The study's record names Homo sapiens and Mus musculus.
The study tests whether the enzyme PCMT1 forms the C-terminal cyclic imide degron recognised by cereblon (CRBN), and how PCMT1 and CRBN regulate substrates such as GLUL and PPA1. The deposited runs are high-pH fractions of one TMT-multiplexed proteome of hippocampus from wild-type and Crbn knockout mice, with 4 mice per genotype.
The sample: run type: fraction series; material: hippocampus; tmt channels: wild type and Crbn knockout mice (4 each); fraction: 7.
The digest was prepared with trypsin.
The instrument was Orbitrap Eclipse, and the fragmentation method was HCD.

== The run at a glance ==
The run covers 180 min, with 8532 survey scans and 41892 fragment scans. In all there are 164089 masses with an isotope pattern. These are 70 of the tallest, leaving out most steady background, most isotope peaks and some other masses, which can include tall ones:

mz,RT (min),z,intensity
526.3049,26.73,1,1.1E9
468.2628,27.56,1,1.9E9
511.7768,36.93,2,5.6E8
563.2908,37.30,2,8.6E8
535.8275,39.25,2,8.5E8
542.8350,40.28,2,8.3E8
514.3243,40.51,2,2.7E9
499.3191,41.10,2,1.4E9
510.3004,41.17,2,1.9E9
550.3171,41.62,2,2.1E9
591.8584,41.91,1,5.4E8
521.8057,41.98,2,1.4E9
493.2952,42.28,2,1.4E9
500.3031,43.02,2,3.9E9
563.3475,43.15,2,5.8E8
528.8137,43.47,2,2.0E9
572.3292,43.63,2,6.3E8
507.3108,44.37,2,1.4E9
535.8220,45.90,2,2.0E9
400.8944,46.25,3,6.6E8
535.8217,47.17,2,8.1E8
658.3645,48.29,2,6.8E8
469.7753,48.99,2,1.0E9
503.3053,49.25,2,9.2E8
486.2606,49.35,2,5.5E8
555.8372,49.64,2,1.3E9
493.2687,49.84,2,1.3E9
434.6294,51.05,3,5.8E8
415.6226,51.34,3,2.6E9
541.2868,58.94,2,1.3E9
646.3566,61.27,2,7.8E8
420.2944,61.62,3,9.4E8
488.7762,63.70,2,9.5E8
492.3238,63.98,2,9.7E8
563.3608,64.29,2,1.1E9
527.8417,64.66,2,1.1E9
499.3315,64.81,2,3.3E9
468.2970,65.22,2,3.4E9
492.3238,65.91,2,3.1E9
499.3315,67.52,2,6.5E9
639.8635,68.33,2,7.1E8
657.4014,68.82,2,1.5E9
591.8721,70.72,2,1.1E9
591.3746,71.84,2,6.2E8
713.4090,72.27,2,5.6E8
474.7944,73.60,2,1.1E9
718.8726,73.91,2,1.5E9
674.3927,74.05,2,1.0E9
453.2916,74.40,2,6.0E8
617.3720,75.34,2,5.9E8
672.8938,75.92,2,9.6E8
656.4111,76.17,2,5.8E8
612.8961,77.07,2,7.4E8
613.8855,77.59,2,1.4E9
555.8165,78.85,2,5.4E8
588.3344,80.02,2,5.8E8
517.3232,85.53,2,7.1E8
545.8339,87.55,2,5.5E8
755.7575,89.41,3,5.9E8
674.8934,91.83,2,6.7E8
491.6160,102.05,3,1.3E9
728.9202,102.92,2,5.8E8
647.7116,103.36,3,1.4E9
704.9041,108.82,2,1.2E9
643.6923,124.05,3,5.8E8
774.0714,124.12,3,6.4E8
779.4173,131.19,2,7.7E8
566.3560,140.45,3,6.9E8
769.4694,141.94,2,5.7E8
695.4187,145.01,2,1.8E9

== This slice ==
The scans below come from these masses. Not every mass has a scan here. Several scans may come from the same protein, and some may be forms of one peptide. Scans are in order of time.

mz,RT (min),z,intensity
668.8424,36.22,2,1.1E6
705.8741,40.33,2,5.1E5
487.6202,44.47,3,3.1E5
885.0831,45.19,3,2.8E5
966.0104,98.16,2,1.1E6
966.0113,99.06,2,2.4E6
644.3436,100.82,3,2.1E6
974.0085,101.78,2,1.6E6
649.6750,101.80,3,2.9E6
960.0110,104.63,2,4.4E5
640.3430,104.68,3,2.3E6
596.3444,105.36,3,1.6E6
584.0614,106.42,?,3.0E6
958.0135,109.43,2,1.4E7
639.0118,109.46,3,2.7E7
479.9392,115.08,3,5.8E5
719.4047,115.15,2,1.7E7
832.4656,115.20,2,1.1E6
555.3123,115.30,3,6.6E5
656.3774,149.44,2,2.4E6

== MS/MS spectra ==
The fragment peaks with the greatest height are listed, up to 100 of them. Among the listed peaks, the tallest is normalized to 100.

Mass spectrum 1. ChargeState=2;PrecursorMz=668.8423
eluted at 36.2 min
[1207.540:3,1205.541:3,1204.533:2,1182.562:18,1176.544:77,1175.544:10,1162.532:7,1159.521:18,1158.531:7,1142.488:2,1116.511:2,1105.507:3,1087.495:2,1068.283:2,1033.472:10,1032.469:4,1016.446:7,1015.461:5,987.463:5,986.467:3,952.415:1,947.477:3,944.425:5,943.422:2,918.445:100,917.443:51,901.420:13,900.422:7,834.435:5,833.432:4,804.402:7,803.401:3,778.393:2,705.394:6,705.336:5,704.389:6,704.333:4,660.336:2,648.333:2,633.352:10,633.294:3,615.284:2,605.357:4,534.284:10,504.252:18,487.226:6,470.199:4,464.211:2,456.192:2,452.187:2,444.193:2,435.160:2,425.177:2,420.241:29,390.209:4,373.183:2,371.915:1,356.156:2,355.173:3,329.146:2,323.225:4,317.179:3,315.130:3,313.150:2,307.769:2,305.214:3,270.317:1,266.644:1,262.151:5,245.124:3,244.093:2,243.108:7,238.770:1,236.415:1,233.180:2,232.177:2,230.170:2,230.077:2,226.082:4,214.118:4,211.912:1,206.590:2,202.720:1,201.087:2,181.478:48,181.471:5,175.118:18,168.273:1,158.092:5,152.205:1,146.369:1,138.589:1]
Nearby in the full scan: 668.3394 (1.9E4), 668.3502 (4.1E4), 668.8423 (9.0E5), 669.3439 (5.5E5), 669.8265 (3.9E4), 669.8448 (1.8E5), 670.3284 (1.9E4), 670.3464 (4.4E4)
Leading candidate: (tmtpro)-N(deam)NVAENQSR
Est. probability: 99%
Alternatives: none
Peak identities: 158.092 is y1-NH3, 175.118 is y1, 245.124 is y2-NH3, 262.151 is y2, 305.214 is intact tag, 315.130 is internal-AEN, 373.183 is y3-NH3, 390.209 is y3, 420.241 is b1, 487.226 is y4-NH3, 504.252 is y4, 534.284 is b2, 605.357 is a3, 615.284 is y5-H2O, 633.294 is y5, 633.352 is b3, 704.333 is y6, 704.389 is b4, 803.401 is y7, 833.432 is b5, 900.422 is y8-NH3, 917.443 is y8, 947.477 is b6

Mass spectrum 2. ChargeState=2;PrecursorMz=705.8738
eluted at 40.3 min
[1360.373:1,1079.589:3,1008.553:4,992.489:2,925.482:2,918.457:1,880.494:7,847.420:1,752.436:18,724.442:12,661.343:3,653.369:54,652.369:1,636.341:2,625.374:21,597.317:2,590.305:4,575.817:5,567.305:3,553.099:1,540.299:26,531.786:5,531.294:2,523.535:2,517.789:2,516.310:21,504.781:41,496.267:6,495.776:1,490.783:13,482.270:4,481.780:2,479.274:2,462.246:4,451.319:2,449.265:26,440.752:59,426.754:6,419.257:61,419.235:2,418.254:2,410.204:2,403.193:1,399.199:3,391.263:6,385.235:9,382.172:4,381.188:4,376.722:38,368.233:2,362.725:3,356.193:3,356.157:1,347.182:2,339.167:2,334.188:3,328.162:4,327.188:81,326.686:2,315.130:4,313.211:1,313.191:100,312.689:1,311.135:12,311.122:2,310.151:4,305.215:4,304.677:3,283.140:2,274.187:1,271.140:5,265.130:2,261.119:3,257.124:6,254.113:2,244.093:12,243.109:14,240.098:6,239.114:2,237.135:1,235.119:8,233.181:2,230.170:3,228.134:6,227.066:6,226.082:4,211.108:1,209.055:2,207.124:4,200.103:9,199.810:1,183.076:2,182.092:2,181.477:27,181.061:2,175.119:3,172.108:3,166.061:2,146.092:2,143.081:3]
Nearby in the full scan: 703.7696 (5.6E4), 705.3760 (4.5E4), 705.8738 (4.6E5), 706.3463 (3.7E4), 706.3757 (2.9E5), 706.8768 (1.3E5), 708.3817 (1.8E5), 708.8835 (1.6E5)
Leading candidate: (tmtpro)-NPHVQQAAQN
Est. probability: 99%
Alternatives: none
Peak identities: 143.081 is internal-AA, 172.108 is internal-QA-CO, 200.103 is internal-QA, 207.124 is internal-PH-CO, 228.134 is internal-VQ, 235.119 is internal-PH, 237.135 is internal-HV, 243.109 is y2-H2O, 244.093 is y2-NH3, 257.124 is internal-QQ, 261.119 is y2, 271.140 is internal-QAA, 305.215 is intact tag, 315.130 is y3-NH3, 328.162 is internal-QQA, 334.188 is internal-PHV, 356.193 is internal-VQQ, 391.263 is a1, 399.199 is internal-QQAA, 403.193 is y4, 419.257 is b1, 440.752 is b5++, 462.246 is internal-PHVQ, 495.776 is b6-H2O++, 496.267 is b6-NH3++, 504.781 is b6++, 516.310 is b2, 531.294 is b7-H2O++, 531.786 is b7-NH3++, 540.299 is b7++, 567.305 is b8-NH3++, 575.817 is b8++, 590.305 is internal-PHVQQ, 625.374 is a3, 636.341 is b3-NH3, 653.369 is b3, 661.343 is internal-PHVQQA, 724.442 is a4, 752.436 is b4, 880.494 is b5, 992.489 is y9, 1008.553 is b6, 1079.589 is b7

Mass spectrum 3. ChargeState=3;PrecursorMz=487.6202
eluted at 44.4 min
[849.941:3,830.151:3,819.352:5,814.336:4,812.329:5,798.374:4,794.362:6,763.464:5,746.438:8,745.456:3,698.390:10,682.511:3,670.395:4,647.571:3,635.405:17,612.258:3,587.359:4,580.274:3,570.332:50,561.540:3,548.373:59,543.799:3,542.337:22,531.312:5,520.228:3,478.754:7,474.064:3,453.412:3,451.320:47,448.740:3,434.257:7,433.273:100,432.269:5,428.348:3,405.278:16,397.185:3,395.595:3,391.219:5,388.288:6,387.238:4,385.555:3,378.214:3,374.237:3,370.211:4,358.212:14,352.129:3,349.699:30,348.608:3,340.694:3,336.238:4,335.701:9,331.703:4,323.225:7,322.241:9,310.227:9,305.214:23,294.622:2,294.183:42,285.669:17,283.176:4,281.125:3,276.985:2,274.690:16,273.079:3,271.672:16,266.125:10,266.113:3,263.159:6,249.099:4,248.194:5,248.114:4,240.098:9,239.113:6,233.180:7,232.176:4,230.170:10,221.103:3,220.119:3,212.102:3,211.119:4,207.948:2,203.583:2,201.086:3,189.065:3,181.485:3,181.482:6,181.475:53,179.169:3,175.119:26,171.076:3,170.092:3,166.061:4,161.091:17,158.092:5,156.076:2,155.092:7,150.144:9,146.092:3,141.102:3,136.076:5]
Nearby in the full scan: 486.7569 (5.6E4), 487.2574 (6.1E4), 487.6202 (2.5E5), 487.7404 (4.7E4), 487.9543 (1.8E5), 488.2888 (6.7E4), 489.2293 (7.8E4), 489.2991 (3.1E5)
Leading candidate: (tmtpro)-QHQQSPK(tmtpro)
Est. probability: 98%
Alternatives: none
Peak identities: 266.125 is internal-HQ, 274.690 is y2++, 285.669 is b2++, 305.214 is intact tag, 340.694 is b3-H2O++, 349.699 is b3++, 405.278 is a1, 433.273 is b1, 451.320 is y1, 542.337 is a2, 548.373 is y2, 570.332 is b2, 635.405 is y3, 670.395 is a3, 698.390 is b3, 745.456 is y4-H2O, 746.438 is y4-NH3, 763.464 is y4

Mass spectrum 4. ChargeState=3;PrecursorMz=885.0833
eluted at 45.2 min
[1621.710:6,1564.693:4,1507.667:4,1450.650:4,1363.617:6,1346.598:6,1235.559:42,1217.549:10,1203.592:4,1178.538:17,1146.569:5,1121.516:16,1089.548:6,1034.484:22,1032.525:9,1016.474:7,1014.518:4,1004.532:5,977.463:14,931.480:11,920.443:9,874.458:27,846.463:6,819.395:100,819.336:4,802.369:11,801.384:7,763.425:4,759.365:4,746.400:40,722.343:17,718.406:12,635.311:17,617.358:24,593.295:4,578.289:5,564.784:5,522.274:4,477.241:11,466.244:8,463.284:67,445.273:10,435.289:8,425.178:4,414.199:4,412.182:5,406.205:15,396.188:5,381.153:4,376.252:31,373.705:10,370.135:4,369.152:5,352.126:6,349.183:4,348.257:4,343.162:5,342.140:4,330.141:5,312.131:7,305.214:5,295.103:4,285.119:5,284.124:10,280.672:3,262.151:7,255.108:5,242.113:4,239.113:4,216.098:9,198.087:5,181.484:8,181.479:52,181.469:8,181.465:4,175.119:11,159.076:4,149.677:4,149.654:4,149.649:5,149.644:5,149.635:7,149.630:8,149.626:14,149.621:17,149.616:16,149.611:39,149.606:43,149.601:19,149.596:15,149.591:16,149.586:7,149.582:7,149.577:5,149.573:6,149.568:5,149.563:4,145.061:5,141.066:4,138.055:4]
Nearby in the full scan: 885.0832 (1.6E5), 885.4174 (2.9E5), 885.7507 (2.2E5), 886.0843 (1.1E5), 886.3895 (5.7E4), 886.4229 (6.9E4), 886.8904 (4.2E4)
Leading candidate: (tmtpro)-ASPGEQGTGGGSQGGSGGTPSGTAGSSR
Est. probability: 99%
Alternatives: none
Peak identities: 141.066 is internal-GT-H2O, 145.061 is internal-GS, 159.076 is internal-GT, 175.119 is y1, 198.087 is internal-SQ-H2O, 216.098 is internal-SQ, 242.113 is internal-SPG, 262.151 is y2, 284.124 is internal-PGE, 305.214 is intact tag, 330.141 is internal-GGSQ, 343.162 is internal-GTPS, 348.257 is a1, 349.183 is y3, 376.252 is b1, 406.205 is y4, 412.182 is internal-PGEQ, 414.199 is internal-PSGTA, 435.289 is a2, 445.273 is b2-H2O, 463.284 is b2, 477.241 is y5, 578.289 is y6, 617.358 is b4, 635.311 is y7, 718.406 is a5, 722.343 is y8, 746.400 is b5, 801.384 is y9-H2O, 802.369 is y9-NH3, 819.395 is y9, 846.463 is a6, 874.458 is b6, 920.443 is y10, 931.480 is b7, 977.463 is y11, 1004.532 is a8, 1014.518 is b8-H2O, 1016.474 is y12-H2O, 1032.525 is b8, 1034.484 is y12, 1089.548 is b9, 1121.516 is y13, 1146.569 is b10, 1178.538 is y14, 1203.592 is b11, 1217.549 is y15-H2O, 1235.559 is y15, 1346.598 is y16-NH3, 1363.617 is y16, 1450.650 is y17, 1507.667 is y18, 1564.693 is y19, 1621.710 is y20

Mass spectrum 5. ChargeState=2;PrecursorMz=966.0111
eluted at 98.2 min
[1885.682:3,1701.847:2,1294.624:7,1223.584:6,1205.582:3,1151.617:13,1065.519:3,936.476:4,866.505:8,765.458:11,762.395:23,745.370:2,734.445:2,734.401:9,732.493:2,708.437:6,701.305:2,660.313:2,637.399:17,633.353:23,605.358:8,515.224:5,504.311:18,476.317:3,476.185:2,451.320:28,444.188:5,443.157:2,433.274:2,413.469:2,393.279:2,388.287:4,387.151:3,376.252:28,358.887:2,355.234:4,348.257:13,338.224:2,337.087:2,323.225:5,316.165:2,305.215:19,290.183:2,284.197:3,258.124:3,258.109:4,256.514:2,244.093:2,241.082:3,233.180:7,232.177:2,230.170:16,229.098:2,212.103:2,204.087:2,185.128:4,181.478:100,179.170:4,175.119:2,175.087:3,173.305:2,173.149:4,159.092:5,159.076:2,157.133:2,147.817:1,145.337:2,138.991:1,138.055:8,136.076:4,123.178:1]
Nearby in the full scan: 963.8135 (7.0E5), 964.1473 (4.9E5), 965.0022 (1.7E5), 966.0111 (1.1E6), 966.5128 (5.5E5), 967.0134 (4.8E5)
Leading candidate: (tmtpro)-AQEEW(ox)TTGAWK(tmtpro)
Est. probability: 75%
Alternatives: another sequence or form (25%)
Peak identities: 159.076 is internal-TG, 159.092 is imm(W), 258.109 is internal-QE, 258.124 is internal-AW, 305.215 is intact tag, 348.257 is a1, 376.252 is b1, 387.151 is internal-QEE, 451.320 is y1, 476.317 is a2, 504.311 is b2, 605.358 is a3, 633.353 is b3, 637.399 is y2, 708.437 is y3, 734.401 is a4, 745.370 is b4-NH3, 762.395 is b4, 765.458 is y4, 866.505 is y5, 1065.519 is b6, 1151.617 is y7-H2O, 1205.582 is b8-H2O, 1223.584 is b8, 1294.624 is b9

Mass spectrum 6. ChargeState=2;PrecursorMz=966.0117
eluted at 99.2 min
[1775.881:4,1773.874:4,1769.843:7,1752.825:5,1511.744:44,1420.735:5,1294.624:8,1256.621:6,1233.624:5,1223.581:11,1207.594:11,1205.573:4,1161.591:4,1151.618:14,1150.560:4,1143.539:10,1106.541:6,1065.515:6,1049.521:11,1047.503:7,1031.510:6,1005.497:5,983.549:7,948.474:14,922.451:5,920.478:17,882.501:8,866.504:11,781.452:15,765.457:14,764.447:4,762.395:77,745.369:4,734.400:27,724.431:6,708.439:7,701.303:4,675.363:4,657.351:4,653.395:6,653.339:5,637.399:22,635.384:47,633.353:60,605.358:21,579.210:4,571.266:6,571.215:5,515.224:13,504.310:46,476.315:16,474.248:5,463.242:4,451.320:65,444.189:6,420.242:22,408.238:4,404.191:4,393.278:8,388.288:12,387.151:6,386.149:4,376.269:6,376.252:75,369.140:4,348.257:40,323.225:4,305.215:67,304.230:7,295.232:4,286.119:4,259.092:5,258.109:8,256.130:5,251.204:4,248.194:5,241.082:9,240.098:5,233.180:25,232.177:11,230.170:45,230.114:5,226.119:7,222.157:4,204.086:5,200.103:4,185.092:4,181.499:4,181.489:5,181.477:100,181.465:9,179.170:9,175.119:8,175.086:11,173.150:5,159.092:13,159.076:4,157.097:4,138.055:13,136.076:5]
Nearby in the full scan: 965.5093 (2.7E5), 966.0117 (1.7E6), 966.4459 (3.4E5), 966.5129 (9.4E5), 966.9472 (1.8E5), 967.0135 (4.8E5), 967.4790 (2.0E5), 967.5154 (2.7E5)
Leading candidate: not identified

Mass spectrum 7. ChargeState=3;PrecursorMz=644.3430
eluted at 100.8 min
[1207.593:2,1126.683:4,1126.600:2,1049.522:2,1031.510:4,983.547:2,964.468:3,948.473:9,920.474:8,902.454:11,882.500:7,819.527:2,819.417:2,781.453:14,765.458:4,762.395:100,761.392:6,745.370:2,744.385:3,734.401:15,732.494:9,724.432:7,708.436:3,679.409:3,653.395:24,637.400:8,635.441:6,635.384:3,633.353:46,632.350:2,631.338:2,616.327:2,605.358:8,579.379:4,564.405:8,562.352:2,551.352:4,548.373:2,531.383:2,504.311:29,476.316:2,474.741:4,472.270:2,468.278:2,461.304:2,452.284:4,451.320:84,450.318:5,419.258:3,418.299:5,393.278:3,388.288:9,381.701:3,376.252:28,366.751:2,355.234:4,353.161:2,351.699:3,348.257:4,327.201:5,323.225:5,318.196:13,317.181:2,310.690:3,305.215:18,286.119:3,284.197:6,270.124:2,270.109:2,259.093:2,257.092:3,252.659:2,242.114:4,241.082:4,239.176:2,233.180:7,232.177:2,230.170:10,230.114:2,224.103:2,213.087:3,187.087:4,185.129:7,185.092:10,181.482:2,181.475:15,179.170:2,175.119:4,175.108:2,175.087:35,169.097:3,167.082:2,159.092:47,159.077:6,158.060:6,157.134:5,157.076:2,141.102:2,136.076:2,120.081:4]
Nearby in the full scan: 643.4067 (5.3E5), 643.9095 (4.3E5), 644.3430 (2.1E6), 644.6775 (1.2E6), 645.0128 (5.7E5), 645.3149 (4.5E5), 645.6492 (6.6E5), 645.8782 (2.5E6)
Leading candidate: (tmtpro)-AQEEWTTGAW(ox)K(tmtpro)
Est. probability: 90%
Alternatives: none
Peak identities: 159.077 is internal-TG, 159.092 is imm(W), 230.114 is internal-TGA, 241.082 is internal-EE-H2O, 259.093 is internal-EE, 305.215 is intact tag, 327.201 is y2++, 348.257 is a1, 376.252 is b1, 451.320 is y1, 476.316 is a2, 504.311 is b2, 605.358 is a3, 616.327 is b3-NH3, 633.353 is b3, 635.384 is y2-H2O, 653.395 is y2, 724.432 is y3, 734.401 is a4, 744.385 is b4-H2O, 745.370 is b4-NH3, 762.395 is b4, 781.453 is y4, 882.500 is y5, 920.474 is a5, 948.473 is b5, 983.547 is y6, 1031.510 is b6-H2O, 1049.522 is b6, 1207.593 is b8

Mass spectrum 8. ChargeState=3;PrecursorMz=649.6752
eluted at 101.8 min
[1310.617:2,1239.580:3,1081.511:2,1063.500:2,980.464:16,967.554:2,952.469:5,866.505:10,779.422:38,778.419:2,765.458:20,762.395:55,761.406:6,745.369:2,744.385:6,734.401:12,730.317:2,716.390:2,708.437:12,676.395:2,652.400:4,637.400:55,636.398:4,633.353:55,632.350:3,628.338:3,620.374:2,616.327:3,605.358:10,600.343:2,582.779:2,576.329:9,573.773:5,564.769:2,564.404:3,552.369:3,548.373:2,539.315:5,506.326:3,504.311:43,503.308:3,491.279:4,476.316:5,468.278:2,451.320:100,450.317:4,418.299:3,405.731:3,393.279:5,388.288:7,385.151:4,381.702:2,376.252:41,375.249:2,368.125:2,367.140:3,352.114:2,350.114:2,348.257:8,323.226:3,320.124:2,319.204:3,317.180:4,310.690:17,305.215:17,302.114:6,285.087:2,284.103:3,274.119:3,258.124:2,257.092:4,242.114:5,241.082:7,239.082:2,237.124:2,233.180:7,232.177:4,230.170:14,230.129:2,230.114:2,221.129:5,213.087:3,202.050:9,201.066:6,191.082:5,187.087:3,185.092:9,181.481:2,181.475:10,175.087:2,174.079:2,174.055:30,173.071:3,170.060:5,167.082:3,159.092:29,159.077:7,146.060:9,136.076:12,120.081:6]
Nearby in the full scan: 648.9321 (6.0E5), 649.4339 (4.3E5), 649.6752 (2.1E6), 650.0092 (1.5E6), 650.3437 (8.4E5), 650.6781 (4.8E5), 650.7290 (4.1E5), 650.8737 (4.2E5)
Relative to scan 7, the neutral mass is about 16.00 Da heavier. The peaks in common include that scan's b1, b2, b3, b4 and y1.
Leading candidate: (tmtpro)-AQEEW(diox)TTGAWK(tmtpro)
Est. probability: 90%
Alternatives: none
Peak identities: 159.077 is internal-TG, 159.092 is imm(W), 230.114 is internal-TGA, 230.129 is internal-AW-CO, 258.124 is internal-AW, 302.114 is internal-W(diox)T-H2O, 305.215 is intact tag, 310.690 is y2-NH3++, 319.204 is y2++, 320.124 is internal-W(diox)T, 348.257 is a1, 376.252 is b1, 451.320 is y1, 476.316 is a2, 504.311 is b2, 605.358 is a3, 616.327 is b3-NH3, 620.374 is y2-NH3, 633.353 is b3, 637.400 is y2, 708.437 is y3, 734.401 is a4, 744.385 is b4-H2O, 745.369 is b4-NH3, 762.395 is b4, 765.458 is y4, 866.505 is y5, 952.469 is a5, 967.554 is y6, 980.464 is b5, 1063.500 is b6-H2O, 1081.511 is b6, 1239.580 is b8, 1310.617 is b9

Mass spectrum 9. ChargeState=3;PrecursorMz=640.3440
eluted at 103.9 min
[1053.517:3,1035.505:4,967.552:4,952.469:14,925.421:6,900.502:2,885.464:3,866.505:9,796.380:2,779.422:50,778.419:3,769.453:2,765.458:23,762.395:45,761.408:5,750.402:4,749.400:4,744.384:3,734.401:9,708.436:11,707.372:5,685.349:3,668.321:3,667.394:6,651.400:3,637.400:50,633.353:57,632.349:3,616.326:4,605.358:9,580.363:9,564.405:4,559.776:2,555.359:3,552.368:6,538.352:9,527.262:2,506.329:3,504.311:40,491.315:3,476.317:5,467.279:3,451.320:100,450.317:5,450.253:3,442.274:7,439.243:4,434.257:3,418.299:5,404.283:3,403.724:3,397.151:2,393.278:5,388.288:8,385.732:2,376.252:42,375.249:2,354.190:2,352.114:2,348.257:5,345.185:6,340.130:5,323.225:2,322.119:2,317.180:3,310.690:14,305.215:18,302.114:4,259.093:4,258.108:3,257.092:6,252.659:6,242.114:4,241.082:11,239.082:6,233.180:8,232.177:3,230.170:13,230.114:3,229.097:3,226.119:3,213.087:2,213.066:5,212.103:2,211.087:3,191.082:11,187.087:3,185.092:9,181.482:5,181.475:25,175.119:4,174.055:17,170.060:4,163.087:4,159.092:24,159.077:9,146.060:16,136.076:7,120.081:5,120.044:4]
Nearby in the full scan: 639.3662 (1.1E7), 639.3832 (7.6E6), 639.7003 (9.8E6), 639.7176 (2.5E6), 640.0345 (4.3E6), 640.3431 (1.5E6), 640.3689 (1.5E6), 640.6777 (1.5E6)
Relative to scan 7, the neutral mass is about 12.00 Da lighter. Shared peaks include that scan's b1, b2, b3, b4 and y1.
Leading candidate: (tmtpro)-AQEEW(kyn)TTGAWK(tmtpro)
Est. probability: 90%
Alternatives: none
Peak identities: 159.077 is internal-TG, 159.092 is imm(W), 212.103 is internal-TGA-H2O, 230.114 is internal-TGA, 241.082 is internal-EE-H2O, 258.108 is internal-QE, 259.093 is internal-EE, 305.215 is intact tag, 310.690 is y2-NH3++, 348.257 is a1, 376.252 is b1, 451.320 is y1, 476.317 is a2, 504.311 is b2, 605.358 is a3, 616.326 is b3-NH3, 633.353 is b3, 637.400 is y2, 708.436 is y3, 734.401 is a4, 744.384 is b4-H2O, 762.395 is b4, 765.458 is y4, 866.505 is y5, 952.469 is b5, 967.552 is y6, 1035.505 is b6-H2O, 1053.517 is b6

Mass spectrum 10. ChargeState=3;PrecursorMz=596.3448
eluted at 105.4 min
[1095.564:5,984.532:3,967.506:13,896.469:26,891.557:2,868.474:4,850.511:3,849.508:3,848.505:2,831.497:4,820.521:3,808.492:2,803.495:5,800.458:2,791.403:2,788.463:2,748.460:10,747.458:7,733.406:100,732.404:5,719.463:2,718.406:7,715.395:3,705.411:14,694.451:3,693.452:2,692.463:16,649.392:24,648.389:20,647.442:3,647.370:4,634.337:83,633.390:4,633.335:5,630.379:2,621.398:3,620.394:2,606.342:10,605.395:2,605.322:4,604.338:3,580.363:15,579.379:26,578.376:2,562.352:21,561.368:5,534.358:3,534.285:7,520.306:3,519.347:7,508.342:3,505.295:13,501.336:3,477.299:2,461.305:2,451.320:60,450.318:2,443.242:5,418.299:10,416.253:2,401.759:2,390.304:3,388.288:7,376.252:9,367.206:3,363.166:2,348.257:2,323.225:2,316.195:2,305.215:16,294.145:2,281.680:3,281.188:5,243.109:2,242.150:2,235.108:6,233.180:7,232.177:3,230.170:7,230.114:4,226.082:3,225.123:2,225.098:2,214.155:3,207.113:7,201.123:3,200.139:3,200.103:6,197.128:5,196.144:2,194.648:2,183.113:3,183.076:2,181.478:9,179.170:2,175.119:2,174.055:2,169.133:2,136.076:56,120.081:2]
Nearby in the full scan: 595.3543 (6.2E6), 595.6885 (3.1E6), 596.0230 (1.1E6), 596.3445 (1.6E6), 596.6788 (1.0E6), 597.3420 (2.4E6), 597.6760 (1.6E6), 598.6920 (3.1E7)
Leading candidate: (tmtpro)-AEEVYAQLQK(tmtpro)
Est. probability: 99%
Alternatives: none
Peak identities: 136.076 is imm(Y), 200.103 is internal-AQ, 207.113 is internal-YA-CO, 214.155 is internal-QL-CO, 235.108 is internal-YA, 242.150 is internal-QL, 281.680 is y2-NH3++, 305.215 is intact tag, 348.257 is a1, 363.166 is internal-YAQ, 376.252 is b1, 451.320 is y1, 477.299 is a2, 505.295 is b2, 561.368 is y2-H2O, 562.352 is y2-NH3, 579.379 is y2, 606.342 is a3, 634.337 is b3, 692.463 is y3, 705.411 is a4, 715.395 is b4-H2O, 733.406 is b4, 803.495 is y4-NH3, 820.521 is y4, 868.474 is a5, 891.557 is y5, 896.469 is b5, 967.506 is b6, 1095.564 is b7
Probably mixed in: (tmtpro)-LTEVTQNIEK(tmtpro)/3 at m/z 595.02, with 519.347 is b2, 580.363 is y2, 648.389 is b3, 693.452 is y3, 747.458 is b4, 848.505 is b5

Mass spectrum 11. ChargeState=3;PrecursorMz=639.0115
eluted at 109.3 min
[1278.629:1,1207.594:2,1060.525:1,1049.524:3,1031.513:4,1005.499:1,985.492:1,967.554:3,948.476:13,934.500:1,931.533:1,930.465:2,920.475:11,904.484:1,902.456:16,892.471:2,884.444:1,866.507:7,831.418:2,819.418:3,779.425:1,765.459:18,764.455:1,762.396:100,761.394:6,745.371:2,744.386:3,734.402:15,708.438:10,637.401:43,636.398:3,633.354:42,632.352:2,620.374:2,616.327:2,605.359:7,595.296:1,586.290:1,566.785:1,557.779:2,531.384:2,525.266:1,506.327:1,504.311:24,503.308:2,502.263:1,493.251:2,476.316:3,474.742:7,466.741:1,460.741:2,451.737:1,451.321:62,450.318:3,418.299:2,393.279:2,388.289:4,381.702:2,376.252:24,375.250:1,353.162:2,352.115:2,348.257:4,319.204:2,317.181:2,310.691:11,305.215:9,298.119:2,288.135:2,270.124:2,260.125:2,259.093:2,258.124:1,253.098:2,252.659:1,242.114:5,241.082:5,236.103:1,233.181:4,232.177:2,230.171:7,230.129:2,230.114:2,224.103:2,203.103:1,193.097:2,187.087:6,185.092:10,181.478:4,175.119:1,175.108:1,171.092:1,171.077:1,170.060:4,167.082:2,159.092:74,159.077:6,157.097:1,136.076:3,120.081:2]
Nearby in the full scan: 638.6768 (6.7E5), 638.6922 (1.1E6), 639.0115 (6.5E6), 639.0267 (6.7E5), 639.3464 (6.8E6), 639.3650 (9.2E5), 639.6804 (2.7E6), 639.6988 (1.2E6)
Relative to scan 9, this peptide measures about 4.00 Da lighter. Shared peaks include scan 9's b3, b4, y1, y2, y3, y4, y5 and y6. Moved by the same mass: that scan's b5 to 948.476, b6 to 1049.524.
Leading candidate: (tmtpro)-AQEEWTTGAWK(tmtpro)
Est. probability: 99%
Alternatives: none
Peak identities: 159.077 is internal-TG, 159.092 is imm(W), 175.108 is internal-TT-CO, 185.092 is internal-TT-H2O, 203.103 is internal-TT, 230.114 is internal-TGA, 230.129 is internal-AW-CO, 241.082 is internal-EE-H2O, 242.114 is internal-TTG-H2O, 258.124 is internal-AW, 259.093 is internal-EE, 260.125 is internal-TTG, 270.124 is internal-WT-H2O, 288.135 is internal-WT, 305.215 is intact tag, 310.691 is y2-NH3++, 319.204 is y2++, 348.257 is a1, 376.252 is b1, 451.321 is y1, 476.316 is a2, 504.311 is b2, 605.359 is a3, 616.327 is b3-NH3, 620.374 is y2-NH3, 633.354 is b3, 637.401 is y2, 708.438 is y3, 734.402 is a4, 744.386 is b4-H2O, 745.371 is b4-NH3, 761.394 is y10-H2O++, 762.396 is b4, 765.459 is y4, 866.507 is y5, 920.475 is a5, 930.465 is b5-H2O, 948.476 is b5, 967.554 is y6, 1031.513 is b6-H2O, 1049.524 is b6, 1207.594 is b8, 1278.629 is b9

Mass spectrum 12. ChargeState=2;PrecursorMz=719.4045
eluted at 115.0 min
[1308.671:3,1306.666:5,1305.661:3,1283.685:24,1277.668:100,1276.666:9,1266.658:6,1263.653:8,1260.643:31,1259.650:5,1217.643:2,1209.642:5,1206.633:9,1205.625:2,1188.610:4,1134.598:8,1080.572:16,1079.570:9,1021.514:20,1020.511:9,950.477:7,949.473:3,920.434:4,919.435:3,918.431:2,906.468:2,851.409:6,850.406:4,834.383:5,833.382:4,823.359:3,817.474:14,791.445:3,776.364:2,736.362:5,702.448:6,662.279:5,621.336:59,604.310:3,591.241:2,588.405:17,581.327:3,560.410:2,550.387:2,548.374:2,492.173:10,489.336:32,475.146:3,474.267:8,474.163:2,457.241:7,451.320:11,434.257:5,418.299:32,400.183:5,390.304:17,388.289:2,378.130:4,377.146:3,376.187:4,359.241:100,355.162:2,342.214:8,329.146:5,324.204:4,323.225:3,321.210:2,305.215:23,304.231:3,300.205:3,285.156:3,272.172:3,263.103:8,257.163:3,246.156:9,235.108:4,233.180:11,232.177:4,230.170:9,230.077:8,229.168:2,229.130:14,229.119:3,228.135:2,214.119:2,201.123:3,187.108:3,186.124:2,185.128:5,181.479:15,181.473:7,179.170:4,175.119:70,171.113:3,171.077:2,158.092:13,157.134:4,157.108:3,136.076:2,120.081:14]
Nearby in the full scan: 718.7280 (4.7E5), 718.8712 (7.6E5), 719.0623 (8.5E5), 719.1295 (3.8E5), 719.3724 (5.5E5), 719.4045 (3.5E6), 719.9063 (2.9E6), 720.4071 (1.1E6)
Leading candidate: (tmtpro)-LAVNDFDLAR
Est. probability: 99%
Alternatives: none
Peak identities: 120.081 is imm(F), 157.108 is y1-H2O, 157.134 is internal-LA-CO, 158.092 is y1-NH3, 171.113 is internal-AV, 175.119 is y1, 185.128 is internal-LA, 186.124 is internal-VN-CO, 201.123 is internal-DL-CO, 214.119 is internal-VN, 229.119 is internal-DL, 229.130 is y2-NH3, 230.077 is internal-ND, 235.108 is internal-DF-CO, 246.156 is y2, 263.103 is internal-DF, 285.156 is internal-AVN, 305.215 is intact tag, 329.146 is internal-VND, 342.214 is y3-NH3, 359.241 is y3, 376.187 is internal-FDL, 377.146 is internal-NDF, 378.130 is internal-DFD, 390.304 is a1, 400.183 is internal-AVND, 418.299 is b1, 457.241 is y4-NH3, 474.267 is y4, 489.336 is b2, 492.173 is internal-NDFD, 560.410 is a3, 588.405 is b3, 604.310 is y5-NH3, 621.336 is y5, 702.448 is b4, 736.362 is y6, 817.474 is b5, 833.382 is y7-NH3, 850.406 is y7, 949.473 is y8, 1020.511 is y9, 1079.570 is b7

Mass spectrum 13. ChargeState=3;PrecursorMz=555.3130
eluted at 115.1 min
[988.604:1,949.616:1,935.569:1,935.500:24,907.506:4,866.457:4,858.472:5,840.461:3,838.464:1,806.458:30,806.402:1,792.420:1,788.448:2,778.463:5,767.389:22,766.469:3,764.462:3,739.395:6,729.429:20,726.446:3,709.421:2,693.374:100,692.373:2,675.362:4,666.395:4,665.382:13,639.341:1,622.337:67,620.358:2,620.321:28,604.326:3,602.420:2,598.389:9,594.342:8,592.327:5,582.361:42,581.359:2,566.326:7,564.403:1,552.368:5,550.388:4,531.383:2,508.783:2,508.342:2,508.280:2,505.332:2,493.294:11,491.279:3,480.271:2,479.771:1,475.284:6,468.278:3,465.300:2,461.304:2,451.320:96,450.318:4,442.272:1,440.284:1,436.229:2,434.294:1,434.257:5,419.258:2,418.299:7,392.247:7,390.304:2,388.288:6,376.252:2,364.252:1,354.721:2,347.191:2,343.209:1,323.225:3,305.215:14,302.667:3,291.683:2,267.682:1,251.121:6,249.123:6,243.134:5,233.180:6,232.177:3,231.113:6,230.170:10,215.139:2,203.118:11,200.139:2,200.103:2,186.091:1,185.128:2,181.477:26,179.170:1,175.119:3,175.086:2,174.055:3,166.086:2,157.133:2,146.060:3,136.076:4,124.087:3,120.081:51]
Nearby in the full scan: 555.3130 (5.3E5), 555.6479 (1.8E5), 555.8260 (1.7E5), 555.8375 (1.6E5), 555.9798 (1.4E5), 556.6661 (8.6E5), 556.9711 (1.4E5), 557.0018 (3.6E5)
Leading candidate: (tmtpro)-STEALEFMK(tmtpro)
Est. probability: 99%
Alternatives: none
Peak identities: 120.081 is imm(F), 157.133 is internal-AL-CO, 185.128 is internal-AL, 215.139 is internal-LE-CO, 243.134 is internal-LE, 291.683 is y2++, 305.215 is intact tag, 364.252 is a1, 392.247 is b1, 434.294 is y1-NH3, 451.320 is y1, 465.300 is a2, 475.284 is b2-H2O, 493.294 is b2, 582.361 is y2, 594.342 is a3, 604.326 is b3-H2O, 622.337 is b3, 665.382 is a4, 675.362 is b4-H2O, 693.374 is b4, 729.429 is y3, 778.463 is a5, 788.448 is b5-H2O, 806.458 is b5, 840.461 is y4-H2O, 858.472 is y4, 907.506 is a6, 935.500 is b6

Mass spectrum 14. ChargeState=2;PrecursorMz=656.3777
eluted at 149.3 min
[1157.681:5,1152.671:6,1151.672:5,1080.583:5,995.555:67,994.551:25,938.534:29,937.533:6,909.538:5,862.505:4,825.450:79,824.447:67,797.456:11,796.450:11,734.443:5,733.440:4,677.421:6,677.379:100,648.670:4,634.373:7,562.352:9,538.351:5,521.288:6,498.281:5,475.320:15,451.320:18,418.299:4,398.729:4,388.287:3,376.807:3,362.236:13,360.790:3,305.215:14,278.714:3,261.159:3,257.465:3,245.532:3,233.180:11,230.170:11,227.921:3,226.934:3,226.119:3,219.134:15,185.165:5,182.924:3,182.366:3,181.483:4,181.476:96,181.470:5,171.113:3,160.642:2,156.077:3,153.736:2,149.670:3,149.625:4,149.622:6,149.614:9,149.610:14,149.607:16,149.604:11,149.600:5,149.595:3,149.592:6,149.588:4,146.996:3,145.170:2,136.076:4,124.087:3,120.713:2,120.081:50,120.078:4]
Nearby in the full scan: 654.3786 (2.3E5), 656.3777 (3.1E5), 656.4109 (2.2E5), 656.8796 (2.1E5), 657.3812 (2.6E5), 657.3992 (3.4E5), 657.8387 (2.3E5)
Leading candidate: (tmtpro)-GLSDFLGVIS
Est. probability: 99%
Alternatives: none
Peak identities: 120.081 is imm(F), 219.134 is y2, 305.215 is intact tag, 362.236 is b1, 475.320 is b2, 562.352 is b3, 677.379 is b4, 796.450 is a5, 824.447 is b5, 909.538 is a6, 937.533 is b6, 994.551 is b7

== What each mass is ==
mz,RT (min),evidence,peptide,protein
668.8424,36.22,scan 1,(tmtpro)-N(deam)NVAENQSR,Fkbp4
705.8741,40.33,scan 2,(tmtpro)-NPHVQQAAQN,Scamp5
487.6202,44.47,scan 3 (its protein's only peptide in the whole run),(tmtpro)-QHQQSPK(tmtpro),Emsy (rests on one peptide)
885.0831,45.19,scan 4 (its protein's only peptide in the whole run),(tmtpro)-ASPGEQGTGGGSQGGSGGTPSGTAGSSR,Snrk (rests on one peptide)
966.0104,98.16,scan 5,(tmtpro)-AQEEW(ox)TTGAWK(tmtpro) (uncertain),"Scamp5, if the peptide is right"
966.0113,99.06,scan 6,unknown,-
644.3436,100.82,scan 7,(tmtpro)-AQEEWTTGAW(ox)K(tmtpro),Scamp5
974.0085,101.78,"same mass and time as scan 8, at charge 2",(tmtpro)-AQEEW(diox)TTGAWK(tmtpro),Scamp5
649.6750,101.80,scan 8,(tmtpro)-AQEEW(diox)TTGAWK(tmtpro),Scamp5
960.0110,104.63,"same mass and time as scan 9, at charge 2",(tmtpro)-AQEEW(kyn)TTGAWK(tmtpro),Scamp5
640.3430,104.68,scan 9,(tmtpro)-AQEEW(kyn)TTGAWK(tmtpro),Scamp5
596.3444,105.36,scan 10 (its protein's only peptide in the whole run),(tmtpro)-AEEVYAQLQK(tmtpro),Cc2d1b (rests on one peptide)
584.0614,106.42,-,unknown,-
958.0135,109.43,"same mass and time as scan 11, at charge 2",(tmtpro)-AQEEWTTGAWK(tmtpro),Scamp5
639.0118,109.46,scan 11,(tmtpro)-AQEEWTTGAWK(tmtpro),Scamp5
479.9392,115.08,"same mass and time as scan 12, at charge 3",(tmtpro)-LAVNDFDLAR,Fkbp4
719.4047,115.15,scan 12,(tmtpro)-LAVNDFDLAR,Fkbp4
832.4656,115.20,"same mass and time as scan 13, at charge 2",(tmtpro)-STEALEFMK(tmtpro),Bsdc1
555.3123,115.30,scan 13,(tmtpro)-STEALEFMK(tmtpro),Bsdc1
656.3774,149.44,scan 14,(tmtpro)-GLSDFLGVIS,Bsdc1

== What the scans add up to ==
- Scans 1 and 12: 2 peptides of Peptidyl-prolyl cis-trans isomerase FKBP4 (Fkbp4, P30416). These scans cover residues 364-373 and 445-453 of its 458 residues.
- Scans 2, 7, 8, 9 and 11: 2 peptides of Secretory carrier-associated membrane protein 5 (Scamp5, Q9JKD3). These scans cover residues 186-206 of its 235 residues. Scan 5 may belong here too.
- Scans 13 and 14: 2 peptides of BSD domain-containing protein 1 (Bsdc1, Q80Y55). These scans cover residues 25-33 and 77-86 of its 427 residues.